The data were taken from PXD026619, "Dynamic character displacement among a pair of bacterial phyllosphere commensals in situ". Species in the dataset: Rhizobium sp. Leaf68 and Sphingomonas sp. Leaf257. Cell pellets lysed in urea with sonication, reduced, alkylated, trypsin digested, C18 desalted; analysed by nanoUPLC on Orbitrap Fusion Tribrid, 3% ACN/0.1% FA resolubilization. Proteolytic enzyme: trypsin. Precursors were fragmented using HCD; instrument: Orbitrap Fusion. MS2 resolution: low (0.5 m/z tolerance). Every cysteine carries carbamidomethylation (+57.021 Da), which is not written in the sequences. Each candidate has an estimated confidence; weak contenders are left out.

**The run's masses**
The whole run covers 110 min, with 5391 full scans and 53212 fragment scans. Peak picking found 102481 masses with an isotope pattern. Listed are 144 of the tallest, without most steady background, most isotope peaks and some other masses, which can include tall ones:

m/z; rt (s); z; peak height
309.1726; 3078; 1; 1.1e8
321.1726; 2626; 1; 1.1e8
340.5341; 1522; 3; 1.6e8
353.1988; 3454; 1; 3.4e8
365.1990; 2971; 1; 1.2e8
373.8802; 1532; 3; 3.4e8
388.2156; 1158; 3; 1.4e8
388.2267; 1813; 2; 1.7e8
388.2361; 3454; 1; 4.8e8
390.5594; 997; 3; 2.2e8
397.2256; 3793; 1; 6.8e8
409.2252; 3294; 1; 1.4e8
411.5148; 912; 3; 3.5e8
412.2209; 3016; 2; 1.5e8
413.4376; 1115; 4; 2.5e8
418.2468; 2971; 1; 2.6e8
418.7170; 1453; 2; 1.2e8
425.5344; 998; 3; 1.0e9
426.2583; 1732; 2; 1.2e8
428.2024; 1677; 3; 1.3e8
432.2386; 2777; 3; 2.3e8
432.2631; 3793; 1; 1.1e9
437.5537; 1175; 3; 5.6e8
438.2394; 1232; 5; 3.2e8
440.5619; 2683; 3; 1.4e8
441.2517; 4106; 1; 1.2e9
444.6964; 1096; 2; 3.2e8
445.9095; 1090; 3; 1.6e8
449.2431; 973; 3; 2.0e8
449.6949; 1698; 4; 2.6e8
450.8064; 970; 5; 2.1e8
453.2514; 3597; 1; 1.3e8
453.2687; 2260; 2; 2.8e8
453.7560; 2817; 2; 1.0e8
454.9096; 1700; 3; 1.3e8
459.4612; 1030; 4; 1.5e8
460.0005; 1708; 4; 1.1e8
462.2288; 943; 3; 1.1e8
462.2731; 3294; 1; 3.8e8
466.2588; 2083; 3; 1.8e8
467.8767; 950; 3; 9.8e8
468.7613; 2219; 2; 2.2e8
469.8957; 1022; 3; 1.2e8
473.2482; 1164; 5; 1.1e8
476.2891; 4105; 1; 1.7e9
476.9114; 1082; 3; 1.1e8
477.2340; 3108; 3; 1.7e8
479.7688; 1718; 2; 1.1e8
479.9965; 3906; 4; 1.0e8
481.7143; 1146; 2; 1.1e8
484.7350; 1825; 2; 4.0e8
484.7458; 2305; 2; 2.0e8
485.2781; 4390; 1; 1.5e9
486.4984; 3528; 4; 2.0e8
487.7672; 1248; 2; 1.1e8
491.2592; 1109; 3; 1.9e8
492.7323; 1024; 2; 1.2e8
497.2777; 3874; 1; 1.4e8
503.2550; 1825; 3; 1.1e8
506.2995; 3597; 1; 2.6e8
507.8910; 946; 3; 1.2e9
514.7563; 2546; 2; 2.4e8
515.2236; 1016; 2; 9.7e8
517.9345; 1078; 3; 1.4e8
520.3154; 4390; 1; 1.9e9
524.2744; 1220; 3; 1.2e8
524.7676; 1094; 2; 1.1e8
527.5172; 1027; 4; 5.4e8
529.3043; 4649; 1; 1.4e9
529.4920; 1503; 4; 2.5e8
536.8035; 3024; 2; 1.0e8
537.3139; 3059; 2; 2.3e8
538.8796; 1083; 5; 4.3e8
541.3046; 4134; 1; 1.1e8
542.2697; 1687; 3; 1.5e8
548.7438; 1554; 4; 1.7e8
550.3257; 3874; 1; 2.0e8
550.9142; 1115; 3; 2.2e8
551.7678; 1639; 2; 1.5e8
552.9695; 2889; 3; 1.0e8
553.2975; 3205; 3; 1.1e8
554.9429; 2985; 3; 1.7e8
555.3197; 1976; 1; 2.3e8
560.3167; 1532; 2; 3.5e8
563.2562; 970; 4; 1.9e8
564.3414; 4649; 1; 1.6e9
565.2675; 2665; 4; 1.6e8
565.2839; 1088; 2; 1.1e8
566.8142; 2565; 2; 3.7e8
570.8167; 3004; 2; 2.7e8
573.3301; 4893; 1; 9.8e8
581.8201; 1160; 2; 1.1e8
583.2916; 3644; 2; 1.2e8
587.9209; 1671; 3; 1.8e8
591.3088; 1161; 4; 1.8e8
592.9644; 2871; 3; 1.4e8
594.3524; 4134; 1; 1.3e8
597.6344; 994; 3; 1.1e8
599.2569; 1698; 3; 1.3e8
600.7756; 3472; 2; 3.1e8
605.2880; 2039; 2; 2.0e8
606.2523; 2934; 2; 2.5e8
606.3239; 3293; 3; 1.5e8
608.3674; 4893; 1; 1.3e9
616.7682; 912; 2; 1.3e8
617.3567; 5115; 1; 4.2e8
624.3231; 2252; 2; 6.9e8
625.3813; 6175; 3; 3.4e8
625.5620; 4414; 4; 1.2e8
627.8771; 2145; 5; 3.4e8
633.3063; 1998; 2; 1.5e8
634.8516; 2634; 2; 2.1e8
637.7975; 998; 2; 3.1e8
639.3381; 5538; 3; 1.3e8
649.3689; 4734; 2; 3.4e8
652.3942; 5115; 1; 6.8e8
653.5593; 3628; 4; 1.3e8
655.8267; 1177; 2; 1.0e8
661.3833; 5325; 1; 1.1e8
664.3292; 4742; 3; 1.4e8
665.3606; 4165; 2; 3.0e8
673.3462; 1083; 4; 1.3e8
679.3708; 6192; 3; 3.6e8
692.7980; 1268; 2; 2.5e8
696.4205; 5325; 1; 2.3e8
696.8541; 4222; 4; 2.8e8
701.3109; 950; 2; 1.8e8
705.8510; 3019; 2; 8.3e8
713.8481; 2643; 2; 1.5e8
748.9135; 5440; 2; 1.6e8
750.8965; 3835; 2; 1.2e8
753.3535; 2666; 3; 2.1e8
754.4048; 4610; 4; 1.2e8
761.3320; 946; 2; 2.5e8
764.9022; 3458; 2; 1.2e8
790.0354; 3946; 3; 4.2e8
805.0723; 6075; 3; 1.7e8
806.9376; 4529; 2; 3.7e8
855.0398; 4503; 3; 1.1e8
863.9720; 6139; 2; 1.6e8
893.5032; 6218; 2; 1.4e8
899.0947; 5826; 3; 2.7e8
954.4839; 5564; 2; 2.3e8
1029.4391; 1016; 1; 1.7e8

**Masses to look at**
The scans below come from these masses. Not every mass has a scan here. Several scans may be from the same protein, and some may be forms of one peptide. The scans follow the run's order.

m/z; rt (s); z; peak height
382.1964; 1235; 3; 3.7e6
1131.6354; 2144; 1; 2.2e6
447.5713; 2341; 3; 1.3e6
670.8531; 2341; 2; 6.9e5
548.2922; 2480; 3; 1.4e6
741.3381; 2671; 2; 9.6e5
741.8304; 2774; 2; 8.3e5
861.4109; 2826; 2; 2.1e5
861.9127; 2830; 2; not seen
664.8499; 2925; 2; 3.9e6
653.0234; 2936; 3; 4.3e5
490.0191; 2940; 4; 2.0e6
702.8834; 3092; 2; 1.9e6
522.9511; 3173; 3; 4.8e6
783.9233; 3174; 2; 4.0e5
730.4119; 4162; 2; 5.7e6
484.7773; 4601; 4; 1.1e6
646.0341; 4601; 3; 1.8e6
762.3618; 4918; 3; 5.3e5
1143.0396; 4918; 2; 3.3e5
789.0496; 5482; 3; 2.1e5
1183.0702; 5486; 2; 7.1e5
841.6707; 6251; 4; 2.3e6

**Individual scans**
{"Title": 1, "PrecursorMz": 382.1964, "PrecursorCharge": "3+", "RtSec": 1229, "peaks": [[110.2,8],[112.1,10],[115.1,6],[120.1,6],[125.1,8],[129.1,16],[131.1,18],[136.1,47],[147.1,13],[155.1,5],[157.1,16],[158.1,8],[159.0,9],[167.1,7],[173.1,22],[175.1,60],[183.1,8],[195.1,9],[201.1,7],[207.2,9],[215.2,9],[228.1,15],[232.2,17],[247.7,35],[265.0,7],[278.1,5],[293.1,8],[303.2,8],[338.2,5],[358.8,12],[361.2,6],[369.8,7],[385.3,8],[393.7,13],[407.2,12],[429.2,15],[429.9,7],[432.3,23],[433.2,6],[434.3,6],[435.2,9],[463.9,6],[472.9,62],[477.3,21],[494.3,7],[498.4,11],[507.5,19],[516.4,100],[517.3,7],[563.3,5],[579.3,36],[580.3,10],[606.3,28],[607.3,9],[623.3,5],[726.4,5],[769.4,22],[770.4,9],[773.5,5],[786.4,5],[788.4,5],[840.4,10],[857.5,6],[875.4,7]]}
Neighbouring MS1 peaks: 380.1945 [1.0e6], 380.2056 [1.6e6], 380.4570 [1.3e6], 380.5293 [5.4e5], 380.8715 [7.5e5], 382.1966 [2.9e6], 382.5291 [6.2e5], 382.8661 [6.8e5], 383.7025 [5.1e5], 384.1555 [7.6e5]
Call: LSSAYEYRR
Estimated confidence: almost certain
Protein: DNA gyrase subunit A (gyrA, A0ABU5LQP7, Sphingomonas sanguinis)
Identified fragments: y1 +R 175.1; y3 +YR 494.3; y3^2 247.7; y4 +E 623.3; y5 +Y 786.4; y5^2 393.7; y6 +A 857.5; y6^2 429.2; y7^2 +S 472.9; y8^2 +S 516.4; b2 +LS 201.1; y1-18 157.1; b2-18 183.1; a2 173.1; imm Y 136.1

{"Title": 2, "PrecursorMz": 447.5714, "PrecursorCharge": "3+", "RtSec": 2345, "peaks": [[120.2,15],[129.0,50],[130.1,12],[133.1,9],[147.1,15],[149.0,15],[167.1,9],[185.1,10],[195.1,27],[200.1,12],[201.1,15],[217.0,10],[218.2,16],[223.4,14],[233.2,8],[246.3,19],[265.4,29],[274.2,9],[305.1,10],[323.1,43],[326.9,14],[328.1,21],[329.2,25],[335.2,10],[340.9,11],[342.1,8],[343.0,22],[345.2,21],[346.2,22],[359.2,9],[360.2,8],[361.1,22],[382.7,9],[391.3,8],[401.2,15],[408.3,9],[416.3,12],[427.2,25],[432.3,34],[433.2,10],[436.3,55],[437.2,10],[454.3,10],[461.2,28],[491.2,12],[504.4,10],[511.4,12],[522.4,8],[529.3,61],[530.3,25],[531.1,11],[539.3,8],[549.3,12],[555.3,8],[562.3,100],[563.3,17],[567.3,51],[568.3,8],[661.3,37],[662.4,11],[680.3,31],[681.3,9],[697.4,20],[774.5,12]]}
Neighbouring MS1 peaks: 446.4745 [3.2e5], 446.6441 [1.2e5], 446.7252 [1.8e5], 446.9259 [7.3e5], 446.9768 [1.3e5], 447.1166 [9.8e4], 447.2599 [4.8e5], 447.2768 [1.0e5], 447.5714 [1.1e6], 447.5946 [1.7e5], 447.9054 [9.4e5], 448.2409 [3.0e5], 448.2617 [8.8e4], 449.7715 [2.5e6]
Call: GHQLMLVTDQAK
Estimated confidence: almost certain
Protein: DNA gyrase subunit A (gyrA, A0ABU5LQP7, Sphingomonas sanguinis)
Identified fragments: y1 +K 147.1; y2 +A 218.2; y3 +Q 346.2; y4 +D 461.2; y5 +T 562.3; y6 +V 661.3; y7 +L 774.5; b2 +GH 195.1; b3 +Q 323.1; b4 +L 436.3; b5 +M 567.3; b6 +L 680.3; b6^2 340.9; y1-18 129.0; y2-18 200.1; y2-17 201.1; y3-17 329.2; b3-18 305.1; b5-18 549.3; a2 167.1; a5 539.3; b4+i 437.2; y5+i 563.3; b5+i 568.3; b6+i 681.3

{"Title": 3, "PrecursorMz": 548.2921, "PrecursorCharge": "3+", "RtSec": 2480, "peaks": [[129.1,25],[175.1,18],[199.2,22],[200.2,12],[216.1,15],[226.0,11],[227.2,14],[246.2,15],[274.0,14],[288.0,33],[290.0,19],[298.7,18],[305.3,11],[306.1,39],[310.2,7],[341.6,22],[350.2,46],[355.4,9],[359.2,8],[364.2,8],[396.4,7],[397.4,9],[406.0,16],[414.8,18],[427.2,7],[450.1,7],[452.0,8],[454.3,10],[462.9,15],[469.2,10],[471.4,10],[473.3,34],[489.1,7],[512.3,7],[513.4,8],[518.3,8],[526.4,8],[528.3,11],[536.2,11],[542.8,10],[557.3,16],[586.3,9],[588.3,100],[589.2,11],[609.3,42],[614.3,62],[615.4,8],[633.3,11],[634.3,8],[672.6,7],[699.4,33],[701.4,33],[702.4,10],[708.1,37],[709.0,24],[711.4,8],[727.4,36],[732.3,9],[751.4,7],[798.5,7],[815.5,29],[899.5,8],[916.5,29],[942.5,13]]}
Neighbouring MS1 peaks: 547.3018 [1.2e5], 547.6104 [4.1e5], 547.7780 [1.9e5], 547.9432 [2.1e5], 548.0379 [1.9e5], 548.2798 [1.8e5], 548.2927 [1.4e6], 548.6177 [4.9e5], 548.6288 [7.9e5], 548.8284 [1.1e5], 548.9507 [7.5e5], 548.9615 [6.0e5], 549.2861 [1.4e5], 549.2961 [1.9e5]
Call: TGRGGQGITNIDNIAR
Estimated confidence: almost certain
Protein: DNA gyrase subunit A (gyrA, A0ABU5LQP7, Sphingomonas sanguinis)
Identified fragments: y1 +R 175.1; y2 +A 246.2; y3 +I 359.2; y4 +N 473.3; y5 +D 588.3; y6 +I 701.4; y7 +N 815.5; y8 +T 916.5; b6 557.3; b7 +G 614.3; b8 +I 727.4; b8^2 364.2; b9^2 +T 414.8; b10 +N 942.5; b11^2 +I 528.3; b14^2 +DNI 699.4; y7-17 798.5; y8-17 899.5; b8-18^2 355.4; b10-18^2 462.9; y5+i 589.2; b7+i 615.4; y6+i 702.4

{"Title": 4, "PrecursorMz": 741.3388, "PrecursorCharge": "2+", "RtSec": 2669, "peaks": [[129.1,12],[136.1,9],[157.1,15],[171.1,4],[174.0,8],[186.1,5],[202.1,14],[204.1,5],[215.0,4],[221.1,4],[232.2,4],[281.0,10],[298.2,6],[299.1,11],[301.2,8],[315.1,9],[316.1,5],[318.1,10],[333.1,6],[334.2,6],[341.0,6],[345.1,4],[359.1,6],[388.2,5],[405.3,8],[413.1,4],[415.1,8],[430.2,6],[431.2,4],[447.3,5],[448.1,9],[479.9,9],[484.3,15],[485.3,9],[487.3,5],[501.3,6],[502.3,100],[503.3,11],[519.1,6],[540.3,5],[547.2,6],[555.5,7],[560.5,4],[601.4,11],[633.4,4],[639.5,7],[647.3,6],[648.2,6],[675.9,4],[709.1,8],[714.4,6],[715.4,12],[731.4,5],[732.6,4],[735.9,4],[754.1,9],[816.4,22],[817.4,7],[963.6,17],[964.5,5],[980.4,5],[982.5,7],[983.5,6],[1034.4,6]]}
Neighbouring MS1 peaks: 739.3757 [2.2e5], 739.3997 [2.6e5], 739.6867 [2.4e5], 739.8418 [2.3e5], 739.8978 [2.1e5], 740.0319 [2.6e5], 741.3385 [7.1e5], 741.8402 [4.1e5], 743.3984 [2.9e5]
Call: NSMDAFTNVPSNGK
Estimated confidence: almost certain
Protein: DNA gyrase subunit A (gyrA, A0ABU5LQP7, Sphingomonas sanguinis)
Identified fragments: y2 +GK 204.1; y3 +N 318.1; y4 +S 405.3; y5 +P 502.3; y6 +V 601.4; y7 +N 715.4; y8 +T 816.4; y9 +F 963.6; y10 +A 1034.4; b2 +NS 202.1; b3 +M 333.1; b4 +D 448.1; b5 +A 519.1; b9 980.4; y1-18 129.1; y2-18 186.1; y3-17 301.2; y4-17 388.2; y5-18 484.3; b3-18 315.1; b4-18 430.2; b5-18 501.3; a2 174.0; y5+i 503.3; y8+i 817.4; y9+i 964.5

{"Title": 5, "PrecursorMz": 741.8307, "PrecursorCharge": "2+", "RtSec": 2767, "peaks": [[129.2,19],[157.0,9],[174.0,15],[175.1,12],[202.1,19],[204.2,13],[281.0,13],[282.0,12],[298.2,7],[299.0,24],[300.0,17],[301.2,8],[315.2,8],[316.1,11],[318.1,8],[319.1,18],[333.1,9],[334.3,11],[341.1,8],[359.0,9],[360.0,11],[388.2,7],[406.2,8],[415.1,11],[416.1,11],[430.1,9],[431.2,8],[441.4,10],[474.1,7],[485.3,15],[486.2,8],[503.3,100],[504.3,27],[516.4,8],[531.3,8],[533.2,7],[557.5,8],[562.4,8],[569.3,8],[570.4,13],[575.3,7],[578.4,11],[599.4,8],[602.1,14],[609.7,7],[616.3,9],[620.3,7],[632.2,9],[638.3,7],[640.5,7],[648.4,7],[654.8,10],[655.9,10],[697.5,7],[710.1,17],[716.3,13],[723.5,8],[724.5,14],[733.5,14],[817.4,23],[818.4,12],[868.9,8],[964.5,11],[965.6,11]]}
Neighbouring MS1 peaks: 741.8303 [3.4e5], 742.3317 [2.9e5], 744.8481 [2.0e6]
Relative to scan 4, the neutral mass is about 0.98 Da heavier. The peaks in common include scan 4's b2, b3 and y2.
Call: NSMDAFTNVPSN[+0.9840]GK
Estimated confidence: highly likely
Protein: DNA gyrase subunit A (gyrA, A0ABU5LQP7, Sphingomonas sanguinis)
Identified fragments: y2 +GK 204.2; y3 +N[+0.9840] 319.1; y4 +S 406.2; y5 +P 503.3; y7 +NV 716.3; y8 +T 817.4; y9 +F 964.5; b2 +NS 202.1; b3 +M 333.1; y1-18 129.2; y4-18 388.2; b3-17 316.1; b4-18 430.1; b6-18 648.4; a2 174.0; a6 638.3; y5+i 504.3; y8+i 818.4

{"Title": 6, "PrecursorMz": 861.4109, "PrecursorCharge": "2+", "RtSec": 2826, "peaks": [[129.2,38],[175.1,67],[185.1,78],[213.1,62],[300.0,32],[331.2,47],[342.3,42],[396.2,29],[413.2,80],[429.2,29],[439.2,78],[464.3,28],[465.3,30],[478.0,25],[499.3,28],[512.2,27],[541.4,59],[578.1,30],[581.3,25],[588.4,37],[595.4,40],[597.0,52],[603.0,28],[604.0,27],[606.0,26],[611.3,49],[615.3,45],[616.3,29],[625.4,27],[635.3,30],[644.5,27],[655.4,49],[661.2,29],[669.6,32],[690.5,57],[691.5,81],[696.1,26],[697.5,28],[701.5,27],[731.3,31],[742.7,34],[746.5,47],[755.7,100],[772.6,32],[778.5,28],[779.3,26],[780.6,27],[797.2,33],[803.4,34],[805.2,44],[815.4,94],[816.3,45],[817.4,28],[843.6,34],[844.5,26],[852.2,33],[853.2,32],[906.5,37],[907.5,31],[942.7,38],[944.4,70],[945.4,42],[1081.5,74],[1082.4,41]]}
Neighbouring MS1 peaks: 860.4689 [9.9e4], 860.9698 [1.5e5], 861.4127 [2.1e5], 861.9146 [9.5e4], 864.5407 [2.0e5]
Call: LVEAVEHEGFGDTYR
Estimated confidence: almost certain
Protein: DNA gyrase subunit A (gyrA, A0ABU5LQP7, Sphingomonas sanguinis)
Identified fragments: y1 +R 175.1; y3 +TY 439.2; y5 +GD 611.3; y7 +GF 815.4; y8 +E 944.4; y9 +H 1081.5; y9^2 541.4; y10^2 +E 606.0; y11^2 +V 655.4; y13^2 +EA 755.7; b2 +LV 213.1; b3 +E 342.3; b4 +A 413.2; b5 +V 512.2; b7 +EH 778.5; a2 185.1; parent-18^2 852.2; y7+i 816.3; y8+i 945.4; y9+i 1082.4

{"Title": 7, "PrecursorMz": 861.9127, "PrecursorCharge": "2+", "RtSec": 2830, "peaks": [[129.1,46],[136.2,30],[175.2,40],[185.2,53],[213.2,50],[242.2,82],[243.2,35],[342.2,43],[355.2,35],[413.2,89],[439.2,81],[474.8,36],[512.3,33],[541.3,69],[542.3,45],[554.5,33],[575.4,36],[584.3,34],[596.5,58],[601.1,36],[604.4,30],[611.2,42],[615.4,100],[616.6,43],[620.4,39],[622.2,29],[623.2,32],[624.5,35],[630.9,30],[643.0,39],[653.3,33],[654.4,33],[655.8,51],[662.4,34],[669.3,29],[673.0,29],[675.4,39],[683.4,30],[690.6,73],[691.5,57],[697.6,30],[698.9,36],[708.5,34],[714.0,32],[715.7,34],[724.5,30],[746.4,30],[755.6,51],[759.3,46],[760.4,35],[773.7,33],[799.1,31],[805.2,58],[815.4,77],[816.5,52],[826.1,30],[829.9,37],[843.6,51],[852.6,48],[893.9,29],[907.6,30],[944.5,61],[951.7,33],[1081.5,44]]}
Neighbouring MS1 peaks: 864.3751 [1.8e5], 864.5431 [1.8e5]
Call: LVEAVEHEGFGDTYR isolated at M+1
Estimated confidence: almost certain
Protein: DNA gyrase subunit A (gyrA, A0ABU5LQP7, Sphingomonas sanguinis)
Identified fragments: y1 +R 175.2; y3 +TY 439.2; y5 +GD 611.2; y7 +GF 815.4; y8 +E 944.5; y9 +H 1081.5; y9^2 541.3; y13^2 755.6; b2 +LV 213.2; b3 +E 342.2; b4 +A 413.2; b5 +V 512.3; y13-18^2 746.4; a2 185.2; parent-18^2 852.6; imm Y 136.2; y7+i 816.5

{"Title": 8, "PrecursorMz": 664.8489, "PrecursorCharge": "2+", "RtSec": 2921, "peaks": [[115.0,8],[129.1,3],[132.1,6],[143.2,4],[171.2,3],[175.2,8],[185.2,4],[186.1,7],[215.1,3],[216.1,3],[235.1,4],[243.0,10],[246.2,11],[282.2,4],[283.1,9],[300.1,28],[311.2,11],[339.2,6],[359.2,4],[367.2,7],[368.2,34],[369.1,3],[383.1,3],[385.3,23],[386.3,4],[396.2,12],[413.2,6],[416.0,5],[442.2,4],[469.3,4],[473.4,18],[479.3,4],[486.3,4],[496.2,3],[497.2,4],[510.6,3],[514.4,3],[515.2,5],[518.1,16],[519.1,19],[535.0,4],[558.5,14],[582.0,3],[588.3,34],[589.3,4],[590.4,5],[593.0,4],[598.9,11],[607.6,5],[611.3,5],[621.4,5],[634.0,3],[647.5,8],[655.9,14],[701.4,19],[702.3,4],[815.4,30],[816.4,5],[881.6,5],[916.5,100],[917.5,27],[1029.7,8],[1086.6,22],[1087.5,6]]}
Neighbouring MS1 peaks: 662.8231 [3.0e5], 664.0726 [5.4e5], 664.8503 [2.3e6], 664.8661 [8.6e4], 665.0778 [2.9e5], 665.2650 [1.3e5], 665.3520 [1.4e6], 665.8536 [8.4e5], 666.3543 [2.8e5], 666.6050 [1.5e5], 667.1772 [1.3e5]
Relative to scan 3, this peptide measures about 314.17 Da lighter. Recurring here: scan 3's y1, y2, y3, y4, y5, y6, y7 and y8. Moved by the same mass: that scan's b6 to 243.0 (b3 here), b7 to 300.1 (b4 here), b8 to 413.2 (b5 here).
Call: GGQGITNIDNIAR
Estimated confidence: almost certain
Protein: DNA gyrase subunit A (gyrA, A0ABU5LQP7, Sphingomonas sanguinis)
Identified fragments: y1 +R 175.2; y2 +A 246.2; y3 +I 359.2; y4 +N 473.4; y5 +D 588.3; y6 +I 701.4; y7 +N 815.4; y8 +T 916.5; y9 +I 1029.7; y10 +G 1086.6; b2 +GG 115.0; b3 +Q 243.0; b4 +G 300.1; b5 +I 413.2; b6 +T 514.4; y11-18^2 598.9; b4-18 282.2; b4-17 283.1; b5-17 396.2; b6-18 496.2; b6-17 497.2; b7-17 611.3; a3 215.1; a5 385.3; a6 486.3; parent-18^2 655.9; y5+i 589.3; y6+i 702.3; y7+i 816.4; y8+i 917.5; y10+i 1087.5

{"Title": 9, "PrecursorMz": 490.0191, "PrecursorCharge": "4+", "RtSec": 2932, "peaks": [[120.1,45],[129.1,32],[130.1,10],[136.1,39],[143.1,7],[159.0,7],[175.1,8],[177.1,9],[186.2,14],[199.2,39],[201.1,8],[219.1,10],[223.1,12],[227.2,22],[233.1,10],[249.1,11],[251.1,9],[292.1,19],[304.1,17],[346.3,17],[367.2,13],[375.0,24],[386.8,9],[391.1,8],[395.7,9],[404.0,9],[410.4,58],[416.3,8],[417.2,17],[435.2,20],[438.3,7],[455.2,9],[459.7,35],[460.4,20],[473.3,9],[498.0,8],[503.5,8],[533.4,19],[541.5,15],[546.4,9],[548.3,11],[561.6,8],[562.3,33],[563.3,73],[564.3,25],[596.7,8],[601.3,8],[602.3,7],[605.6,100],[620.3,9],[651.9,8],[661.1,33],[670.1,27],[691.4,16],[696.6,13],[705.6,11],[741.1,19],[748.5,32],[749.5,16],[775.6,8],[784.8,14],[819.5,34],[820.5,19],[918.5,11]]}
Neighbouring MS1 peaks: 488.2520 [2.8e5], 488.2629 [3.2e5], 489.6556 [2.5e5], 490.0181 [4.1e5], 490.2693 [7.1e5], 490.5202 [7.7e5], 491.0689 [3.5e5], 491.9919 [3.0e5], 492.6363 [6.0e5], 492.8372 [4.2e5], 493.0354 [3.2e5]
Call: ILYSAAESGFVAGKPYRK
Estimated confidence: almost certain
Protein: DNA gyrase subunit A (gyrA, A0ABU5LQP7, Sphingomonas sanguinis)
Identified fragments: y4 563.3; y5 +K 691.4; y5^2 346.3; y6 +G 748.5; y7 +A 819.5; y7^2 410.4; y8 +V 918.5; y9^2 +F 533.4; y10^2 +G 562.3; y12^2 +ES 670.1; y13^2 +A 705.6; y14^2 +A 741.1; b2 +IL 227.2; b5 +YSA 548.3; y1-18 129.1; b6-18 601.3; a2 199.2; y11^2 or b12^2 605.6; imm F 120.1; imm Y 136.1; y4+i 564.3; y6+i 749.5; y7+i 820.5

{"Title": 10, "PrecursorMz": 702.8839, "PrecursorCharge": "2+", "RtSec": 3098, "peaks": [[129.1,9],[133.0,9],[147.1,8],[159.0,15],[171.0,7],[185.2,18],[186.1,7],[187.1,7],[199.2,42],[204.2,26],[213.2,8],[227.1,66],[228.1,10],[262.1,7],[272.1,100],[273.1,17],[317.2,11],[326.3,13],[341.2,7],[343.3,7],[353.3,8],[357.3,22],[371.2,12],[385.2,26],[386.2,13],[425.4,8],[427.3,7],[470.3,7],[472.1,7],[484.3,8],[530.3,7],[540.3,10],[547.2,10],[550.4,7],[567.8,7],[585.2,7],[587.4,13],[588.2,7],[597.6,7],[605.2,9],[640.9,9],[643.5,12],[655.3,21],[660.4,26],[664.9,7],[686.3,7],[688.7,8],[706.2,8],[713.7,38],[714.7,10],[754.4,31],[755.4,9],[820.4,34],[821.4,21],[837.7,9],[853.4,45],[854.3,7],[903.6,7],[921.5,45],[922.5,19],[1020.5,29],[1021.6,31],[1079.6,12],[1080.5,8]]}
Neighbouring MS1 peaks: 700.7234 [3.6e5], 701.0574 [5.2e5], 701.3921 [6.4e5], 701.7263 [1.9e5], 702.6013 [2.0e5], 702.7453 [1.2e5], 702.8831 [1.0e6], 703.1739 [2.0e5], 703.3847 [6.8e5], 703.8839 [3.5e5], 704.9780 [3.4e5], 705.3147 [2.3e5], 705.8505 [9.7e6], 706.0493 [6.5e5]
Call: SAIIVTGTDTEIGK
Estimated confidence: almost certain
Protein: ATP-dependent dethiobiotin synthetase BioD (bioD, A0ABU5LR64, Sphingomonas sanguinis)
Identified fragments: y1 +K 147.1; y2 +G 204.2; y3 +I 317.2; y5 +TE 547.2; y8 +GTD 820.4; y9 +T 921.5; y10 +V 1020.5; b2 +SA 159.0; b3 +I 272.1; b4 +I 385.2; b5 +V 484.3; b6 +T 585.2; y1-18 129.1; y5-17 530.3; y9-18 903.6; a4 357.3; y8+i 821.4; y9+i 922.5

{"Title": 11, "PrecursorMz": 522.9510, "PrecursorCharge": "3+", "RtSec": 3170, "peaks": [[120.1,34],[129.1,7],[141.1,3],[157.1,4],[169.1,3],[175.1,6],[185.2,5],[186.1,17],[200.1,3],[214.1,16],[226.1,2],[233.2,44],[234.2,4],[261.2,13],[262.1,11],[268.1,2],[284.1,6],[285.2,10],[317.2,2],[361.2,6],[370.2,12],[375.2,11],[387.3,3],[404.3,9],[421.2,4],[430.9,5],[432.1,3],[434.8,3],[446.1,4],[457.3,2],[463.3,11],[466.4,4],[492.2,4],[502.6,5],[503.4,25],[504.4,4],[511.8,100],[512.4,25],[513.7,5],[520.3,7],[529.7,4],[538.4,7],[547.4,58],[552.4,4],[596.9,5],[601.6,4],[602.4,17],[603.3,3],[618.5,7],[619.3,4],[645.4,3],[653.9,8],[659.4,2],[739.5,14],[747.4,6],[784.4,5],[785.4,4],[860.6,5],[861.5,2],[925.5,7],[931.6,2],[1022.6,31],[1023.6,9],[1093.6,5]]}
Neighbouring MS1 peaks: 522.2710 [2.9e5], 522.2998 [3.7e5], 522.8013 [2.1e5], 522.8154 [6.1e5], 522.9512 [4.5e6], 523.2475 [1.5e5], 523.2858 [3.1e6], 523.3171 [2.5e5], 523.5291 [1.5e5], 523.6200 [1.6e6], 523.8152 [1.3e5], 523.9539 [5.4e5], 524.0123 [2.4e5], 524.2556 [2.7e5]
Call: LFNVAPGEHVVSAAR
Estimated confidence: almost certain
Protein: DNA gyrase subunit A (gyrA, A0ABU5LQP7, Sphingomonas sanguinis)
Identified fragments: y1 +R 175.1; y3 +AA 317.2; y4 +S 404.3; y5 +V 503.4; y6 +V 602.4; y7 +H 739.5; y7^2 370.2; y8^2 +E 434.8; y9 +G 925.5; y9^2 463.3; y10 +P 1022.6; y10^2 511.8; y11 +A 1093.6; y11^2 547.4; y12^2 +V 596.9; y13^2 +N 653.9; b2 +LF 261.2; b3 +N 375.2; y1-18 157.1; y4-17 387.3; b4-17 457.3; a2 233.2; imm F 120.1; y5+i 504.4; y6+i 603.3; y10+i 1023.6

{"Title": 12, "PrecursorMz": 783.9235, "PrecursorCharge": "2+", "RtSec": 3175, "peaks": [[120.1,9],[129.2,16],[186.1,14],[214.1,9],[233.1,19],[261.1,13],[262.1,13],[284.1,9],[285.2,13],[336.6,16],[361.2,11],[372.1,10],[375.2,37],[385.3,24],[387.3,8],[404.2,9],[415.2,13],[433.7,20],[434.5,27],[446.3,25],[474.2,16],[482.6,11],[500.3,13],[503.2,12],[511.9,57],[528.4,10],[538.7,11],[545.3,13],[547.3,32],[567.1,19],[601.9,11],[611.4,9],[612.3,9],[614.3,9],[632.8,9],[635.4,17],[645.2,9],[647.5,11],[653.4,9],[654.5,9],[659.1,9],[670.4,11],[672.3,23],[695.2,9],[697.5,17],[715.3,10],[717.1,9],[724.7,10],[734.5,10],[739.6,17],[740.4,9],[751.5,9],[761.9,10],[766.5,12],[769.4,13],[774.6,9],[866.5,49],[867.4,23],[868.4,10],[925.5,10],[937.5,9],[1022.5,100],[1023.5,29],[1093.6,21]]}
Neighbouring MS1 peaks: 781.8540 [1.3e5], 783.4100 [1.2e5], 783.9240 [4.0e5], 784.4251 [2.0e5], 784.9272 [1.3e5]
Same neutral mass as scan 11, at another charge and at about the same time. The peaks in common include that scan's y4, y5, y7, y9, y10, y10^2, y11 and y11^2.
Call: LFNVAPGEHVVSAAR
Estimated confidence: almost certain
Protein: DNA gyrase subunit A (gyrA, A0ABU5LQP7, Sphingomonas sanguinis)
Identified fragments: y4 404.2; y5 +V 503.2; y7 +HV 739.6; y8 +E 868.4; y9 +G 925.5; y10 +P 1022.5; y10^2 511.9; y11 +A 1093.6; y11^2 547.3; b2 +LF 261.1; b3 +N 375.2; b4 +V 474.2; b5 +A 545.3; a2 233.1; a4 446.3; a6 614.3; a9 937.5; imm F 120.1; y7+i 740.4; y10+i 1023.5

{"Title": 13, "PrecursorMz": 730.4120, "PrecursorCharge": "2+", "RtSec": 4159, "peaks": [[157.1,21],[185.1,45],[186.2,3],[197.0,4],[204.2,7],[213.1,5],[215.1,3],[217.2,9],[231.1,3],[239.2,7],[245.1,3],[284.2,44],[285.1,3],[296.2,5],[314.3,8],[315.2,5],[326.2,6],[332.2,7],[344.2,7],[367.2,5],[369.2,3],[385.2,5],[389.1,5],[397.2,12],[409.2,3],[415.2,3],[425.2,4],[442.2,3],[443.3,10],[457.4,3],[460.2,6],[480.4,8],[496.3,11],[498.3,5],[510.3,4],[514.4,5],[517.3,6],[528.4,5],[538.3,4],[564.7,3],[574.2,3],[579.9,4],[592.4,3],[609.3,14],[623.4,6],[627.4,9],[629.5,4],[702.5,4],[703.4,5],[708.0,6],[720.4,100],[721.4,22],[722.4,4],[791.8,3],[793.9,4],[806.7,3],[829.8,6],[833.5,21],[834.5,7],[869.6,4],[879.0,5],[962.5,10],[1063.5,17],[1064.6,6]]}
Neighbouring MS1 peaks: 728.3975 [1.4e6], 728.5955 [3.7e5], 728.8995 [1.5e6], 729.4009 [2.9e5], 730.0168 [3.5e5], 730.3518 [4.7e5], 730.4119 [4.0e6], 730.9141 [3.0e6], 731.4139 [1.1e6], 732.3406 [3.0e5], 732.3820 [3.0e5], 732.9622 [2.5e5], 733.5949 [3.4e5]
Call: AIVLTEIPYQQGK
Estimated confidence: almost certain
Protein: DNA gyrase subunit A (gyrA, A0ABU5LQP7, Sphingomonas sanguinis)
Identified fragments: y2 +GK 204.2; y3 +Q 332.2; y4 +Q 460.2; y5 +Y 623.4; y6 +P 720.4; y7 +I 833.5; y8 +E 962.5; y9 +T 1063.5; b2 +AI 185.1; b3 +V 284.2; b4 +L 397.2; b5 +T 498.3; b6 +E 627.4; y4-18 442.2; y4-17 443.3; y6-17 703.4; b5-18 480.4; b6-18 609.3; a2 157.1; a4 369.2; y7+i 834.5; y9+i 1064.6

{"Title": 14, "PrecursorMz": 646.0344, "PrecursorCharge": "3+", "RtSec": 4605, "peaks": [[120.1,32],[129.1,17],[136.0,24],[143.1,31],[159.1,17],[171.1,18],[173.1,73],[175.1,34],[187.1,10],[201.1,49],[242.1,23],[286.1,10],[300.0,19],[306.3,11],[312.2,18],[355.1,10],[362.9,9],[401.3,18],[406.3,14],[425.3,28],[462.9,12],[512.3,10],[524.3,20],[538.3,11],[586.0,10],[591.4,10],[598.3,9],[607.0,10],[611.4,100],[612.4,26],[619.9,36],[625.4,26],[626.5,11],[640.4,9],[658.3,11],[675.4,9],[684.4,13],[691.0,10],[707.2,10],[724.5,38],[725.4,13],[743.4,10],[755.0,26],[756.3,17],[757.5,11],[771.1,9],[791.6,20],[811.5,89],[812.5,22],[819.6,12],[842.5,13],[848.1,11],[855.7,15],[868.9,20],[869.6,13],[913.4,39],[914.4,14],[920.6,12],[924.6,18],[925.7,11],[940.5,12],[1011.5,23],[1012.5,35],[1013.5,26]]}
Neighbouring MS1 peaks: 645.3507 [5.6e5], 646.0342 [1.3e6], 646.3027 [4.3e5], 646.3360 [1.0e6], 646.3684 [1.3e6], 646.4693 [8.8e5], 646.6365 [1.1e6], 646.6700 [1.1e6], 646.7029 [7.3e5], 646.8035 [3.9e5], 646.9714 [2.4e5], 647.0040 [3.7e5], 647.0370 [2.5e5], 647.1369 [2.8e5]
Call: GIALKGEDEVISLSVLHR
Estimated confidence: almost certain
Protein: DNA gyrase subunit A (gyrA, A0ABU5LQP7, Sphingomonas sanguinis)
Identified fragments: y1 +R 175.1; y2 +H 312.2; y3 +L 425.3; y4 +V 524.3; y5 +S 611.4; y5^2 306.3; y6 +L 724.5; y6^2 362.9; y7 +S 811.5; y7^2 406.3; y8 +I 924.6; y8^2 462.9; y14^2 791.6; y15^2 +L 848.1; b2 +GI 171.1; b3 +A 242.1; b9 913.4; b10 +V 1012.5; b12^2 +IS 607.0; a2 143.1; y9^2 or a6 512.3; y5+i 612.4; y6+i 725.4; y7+i 812.5; b9+i 914.4; y8+i 925.7; b10+i 1013.5

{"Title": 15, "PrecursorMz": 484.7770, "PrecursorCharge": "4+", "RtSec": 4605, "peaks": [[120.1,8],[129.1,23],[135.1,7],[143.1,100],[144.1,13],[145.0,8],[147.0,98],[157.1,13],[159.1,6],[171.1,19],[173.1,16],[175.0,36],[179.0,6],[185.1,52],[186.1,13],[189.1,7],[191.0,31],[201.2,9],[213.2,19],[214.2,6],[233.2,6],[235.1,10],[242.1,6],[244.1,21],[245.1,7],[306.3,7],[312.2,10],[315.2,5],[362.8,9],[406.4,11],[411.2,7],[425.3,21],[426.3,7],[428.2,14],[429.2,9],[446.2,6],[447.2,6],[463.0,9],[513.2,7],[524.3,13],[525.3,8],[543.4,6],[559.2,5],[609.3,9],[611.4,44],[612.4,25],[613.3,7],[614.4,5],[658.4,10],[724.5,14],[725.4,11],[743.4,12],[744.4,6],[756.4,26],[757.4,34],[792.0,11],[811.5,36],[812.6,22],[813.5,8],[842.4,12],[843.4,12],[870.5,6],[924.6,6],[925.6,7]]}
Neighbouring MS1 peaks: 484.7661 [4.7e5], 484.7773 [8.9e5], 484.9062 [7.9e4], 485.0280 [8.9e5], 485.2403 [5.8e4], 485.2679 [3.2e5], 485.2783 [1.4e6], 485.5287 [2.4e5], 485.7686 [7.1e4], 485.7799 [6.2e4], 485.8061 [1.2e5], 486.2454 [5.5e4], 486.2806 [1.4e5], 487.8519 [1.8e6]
Same neutral mass as scan 14, at another charge and at about the same time. Recurring here: that scan's y5, y5^2, y6, y6^2, y7, y7^2, y8 and y8^2.
Call: GIALKGEDEVISLSVLHR
Estimated confidence: almost certain
Protein: DNA gyrase subunit A (gyrA, A0ABU5LQP7, Sphingomonas sanguinis)
Identified fragments: y1 +R 175.0; y2 +H 312.2; y3 +L 425.3; y3^2 213.2; y4 +V 524.3; y5 +S 611.4; y5^2 306.3; y6 +L 724.5; y6^2 362.8; y7 +S 811.5; y7^2 406.4; y8 +I 924.6; y8^2 463.0; b2 +GI 171.1; b3 +A 242.1; b15^2 756.4; a2 143.1; y3+i 426.3; y7+i 812.6

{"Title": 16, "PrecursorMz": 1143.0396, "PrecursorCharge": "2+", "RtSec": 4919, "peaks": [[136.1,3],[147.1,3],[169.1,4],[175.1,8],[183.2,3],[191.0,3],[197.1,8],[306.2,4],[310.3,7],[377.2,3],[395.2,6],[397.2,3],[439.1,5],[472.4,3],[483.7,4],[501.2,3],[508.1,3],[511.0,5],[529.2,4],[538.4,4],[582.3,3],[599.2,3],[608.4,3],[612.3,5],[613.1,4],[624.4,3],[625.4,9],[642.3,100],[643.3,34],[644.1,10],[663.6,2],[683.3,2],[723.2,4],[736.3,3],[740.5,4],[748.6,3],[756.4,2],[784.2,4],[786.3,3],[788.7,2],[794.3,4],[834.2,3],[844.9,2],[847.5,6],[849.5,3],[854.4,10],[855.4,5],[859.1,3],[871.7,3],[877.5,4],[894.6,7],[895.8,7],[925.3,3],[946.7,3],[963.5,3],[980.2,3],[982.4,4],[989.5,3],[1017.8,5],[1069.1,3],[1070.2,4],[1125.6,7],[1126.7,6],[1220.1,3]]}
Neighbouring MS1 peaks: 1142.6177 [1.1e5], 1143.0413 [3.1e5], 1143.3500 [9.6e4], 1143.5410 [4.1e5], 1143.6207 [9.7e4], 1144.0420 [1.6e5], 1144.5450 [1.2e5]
Call: VPLIDGQGNFGSMDPDPPAAMR
Estimated confidence: highly likely
Protein: DNA gyrase subunit A (gyrA, A0ABU5LQP7, Sphingomonas sanguinis)
Identified fragments: y1 +R 175.1; y2 +M 306.2; y3 +A 377.2; y6 +PPA 642.3; y8 +PD 854.4; b2 +VP 197.1; b3 +L 310.3; b5 +ID 538.4; b9 894.6; y6-18 624.4; y6-17 625.4; b9-17 877.5; a2 169.1; y6+i 643.3; y8+i 855.4

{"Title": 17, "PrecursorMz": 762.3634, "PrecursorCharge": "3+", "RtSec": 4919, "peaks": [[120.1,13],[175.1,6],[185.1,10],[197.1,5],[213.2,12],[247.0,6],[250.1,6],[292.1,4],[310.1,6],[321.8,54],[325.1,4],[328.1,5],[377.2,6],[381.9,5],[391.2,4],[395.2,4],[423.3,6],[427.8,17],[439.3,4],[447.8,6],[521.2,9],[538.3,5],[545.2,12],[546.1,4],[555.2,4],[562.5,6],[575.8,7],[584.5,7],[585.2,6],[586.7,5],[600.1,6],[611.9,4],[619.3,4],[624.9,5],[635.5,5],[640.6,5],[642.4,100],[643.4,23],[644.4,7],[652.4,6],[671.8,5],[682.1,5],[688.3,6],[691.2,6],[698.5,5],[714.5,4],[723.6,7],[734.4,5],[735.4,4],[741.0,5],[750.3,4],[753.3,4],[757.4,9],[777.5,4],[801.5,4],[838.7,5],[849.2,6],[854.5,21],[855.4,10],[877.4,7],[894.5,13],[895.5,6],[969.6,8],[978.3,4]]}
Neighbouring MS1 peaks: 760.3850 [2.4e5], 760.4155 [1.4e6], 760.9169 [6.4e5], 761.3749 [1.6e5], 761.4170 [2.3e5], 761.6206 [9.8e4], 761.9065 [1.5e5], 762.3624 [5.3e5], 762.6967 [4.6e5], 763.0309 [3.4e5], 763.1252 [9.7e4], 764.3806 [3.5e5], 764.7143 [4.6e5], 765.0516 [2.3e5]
Same neutral mass as scan 16, in a different charge state and at about the same time. The peaks in common include scan 16's b2, b3, b5, b9, y1, y3, y6 and y8.
Call: VPLIDGQGNFGSMDPDPPAAMR
Estimated confidence: almost certain
Protein: DNA gyrase subunit A (gyrA, A0ABU5LQP7, Sphingomonas sanguinis)
Identified fragments: y1 +R 175.1; y3 +AM 377.2; y5 +PA 545.2; y6 +P 642.4; y6^2 321.8; y7 +D 757.4; y8 +P 854.5; y8^2 427.8; y9 +D 969.6; b2 +VP 197.1; b3 +L 310.1; b4 +I 423.3; b5 +D 538.3; b9 894.5; b9-17 877.4; imm F 120.1; y5+i 546.1; y6+i 643.4; y8+i 855.4; b9+i 895.5

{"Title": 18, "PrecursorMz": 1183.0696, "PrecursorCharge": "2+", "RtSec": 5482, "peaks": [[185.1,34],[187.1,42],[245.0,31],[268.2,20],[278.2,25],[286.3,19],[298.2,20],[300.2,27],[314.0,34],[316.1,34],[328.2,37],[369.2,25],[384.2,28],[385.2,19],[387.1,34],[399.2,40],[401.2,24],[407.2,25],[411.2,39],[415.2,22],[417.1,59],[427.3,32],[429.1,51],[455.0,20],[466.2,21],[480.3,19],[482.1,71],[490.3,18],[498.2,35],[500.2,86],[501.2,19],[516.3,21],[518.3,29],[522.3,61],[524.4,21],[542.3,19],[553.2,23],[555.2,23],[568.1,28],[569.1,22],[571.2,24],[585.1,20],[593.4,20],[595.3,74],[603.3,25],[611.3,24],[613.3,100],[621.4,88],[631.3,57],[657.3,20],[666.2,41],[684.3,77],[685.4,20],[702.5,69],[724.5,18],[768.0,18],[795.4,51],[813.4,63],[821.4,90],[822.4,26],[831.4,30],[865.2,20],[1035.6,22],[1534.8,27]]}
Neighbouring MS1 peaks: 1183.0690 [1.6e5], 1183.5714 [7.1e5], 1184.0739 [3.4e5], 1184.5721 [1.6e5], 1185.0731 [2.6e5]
Call: ADETTLAEPSDISTISIVDEMK
Estimated confidence: almost certain
Protein: DNA gyrase subunit A (gyrA, A0ABU5LQP7, Sphingomonas sanguinis)
Identified fragments: y2 +MK 278.2; y3 +E 407.2; y4 +D 522.3; y5 +V 621.4; y7 +SI 821.4; y9 +TI 1035.6; y14 1534.8; y14^2 768.0; b2 +AD 187.1; b3 +E 316.1; b4 +T 417.1; b5 +T 518.3; b6 +L 631.3; b7 +A 702.5; b8 +E 831.4; b3-18 298.2; b4-18 399.2; b5-18 500.2; b6-18 613.3; b7-18 684.3; b8-18 813.4; a5 490.3; a6 or y5-18 603.3; b5-18+i 501.2; b7-18+i 685.4; y7+i 822.4

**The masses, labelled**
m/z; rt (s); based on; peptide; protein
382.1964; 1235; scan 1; LSSAYEYRR; gyrA
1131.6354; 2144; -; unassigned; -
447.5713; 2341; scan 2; GHQLMLVTDQAK; gyrA
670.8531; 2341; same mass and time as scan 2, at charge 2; GHQLMLVTDQAK; gyrA
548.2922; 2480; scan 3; TGRGGQGITNIDNIAR; gyrA
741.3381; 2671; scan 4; NSMDAFTNVPSNGK; gyrA
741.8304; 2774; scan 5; NSMDAFTNVPSN[+0.9840]GK; gyrA
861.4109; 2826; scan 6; LVEAVEHEGFGDTYR; gyrA
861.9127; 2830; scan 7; LVEAVEHEGFGDTYR isolated at M+1; gyrA
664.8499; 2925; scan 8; GGQGITNIDNIAR; gyrA
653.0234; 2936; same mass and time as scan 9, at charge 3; ILYSAAESGFVAGKPYRK; gyrA
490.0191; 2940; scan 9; ILYSAAESGFVAGKPYRK; gyrA
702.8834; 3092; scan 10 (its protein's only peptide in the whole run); SAIIVTGTDTEIGK; bioD (rests on one peptide)
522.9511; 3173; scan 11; LFNVAPGEHVVSAAR; gyrA
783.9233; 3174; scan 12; LFNVAPGEHVVSAAR; gyrA
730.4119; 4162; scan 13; AIVLTEIPYQQGK; gyrA
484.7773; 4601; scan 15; GIALKGEDEVISLSVLHR; gyrA
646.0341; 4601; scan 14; GIALKGEDEVISLSVLHR; gyrA
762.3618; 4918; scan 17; VPLIDGQGNFGSMDPDPPAAMR; gyrA
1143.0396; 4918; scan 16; VPLIDGQGNFGSMDPDPPAAMR; gyrA
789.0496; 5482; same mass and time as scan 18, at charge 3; ADETTLAEPSDISTISIVDEMK; gyrA
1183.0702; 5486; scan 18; ADETTLAEPSDISTISIVDEMK; gyrA
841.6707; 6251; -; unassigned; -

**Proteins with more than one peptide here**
- Scans 1, 2, 3, 4, 5, 6, 7, 8, 9, 11, 12, 13, 14, 15, 16, 17 and 18: 12 peptides of DNA gyrase subunit A (gyrA, A0ABU5LQP7, Sphingomonas sanguinis). These scans cover residues 2-23, 53-70, 105-126, 262-274, 430-444, 656-669, 724-741, 794-818, 831-842 and 863-877 of its 916 residues.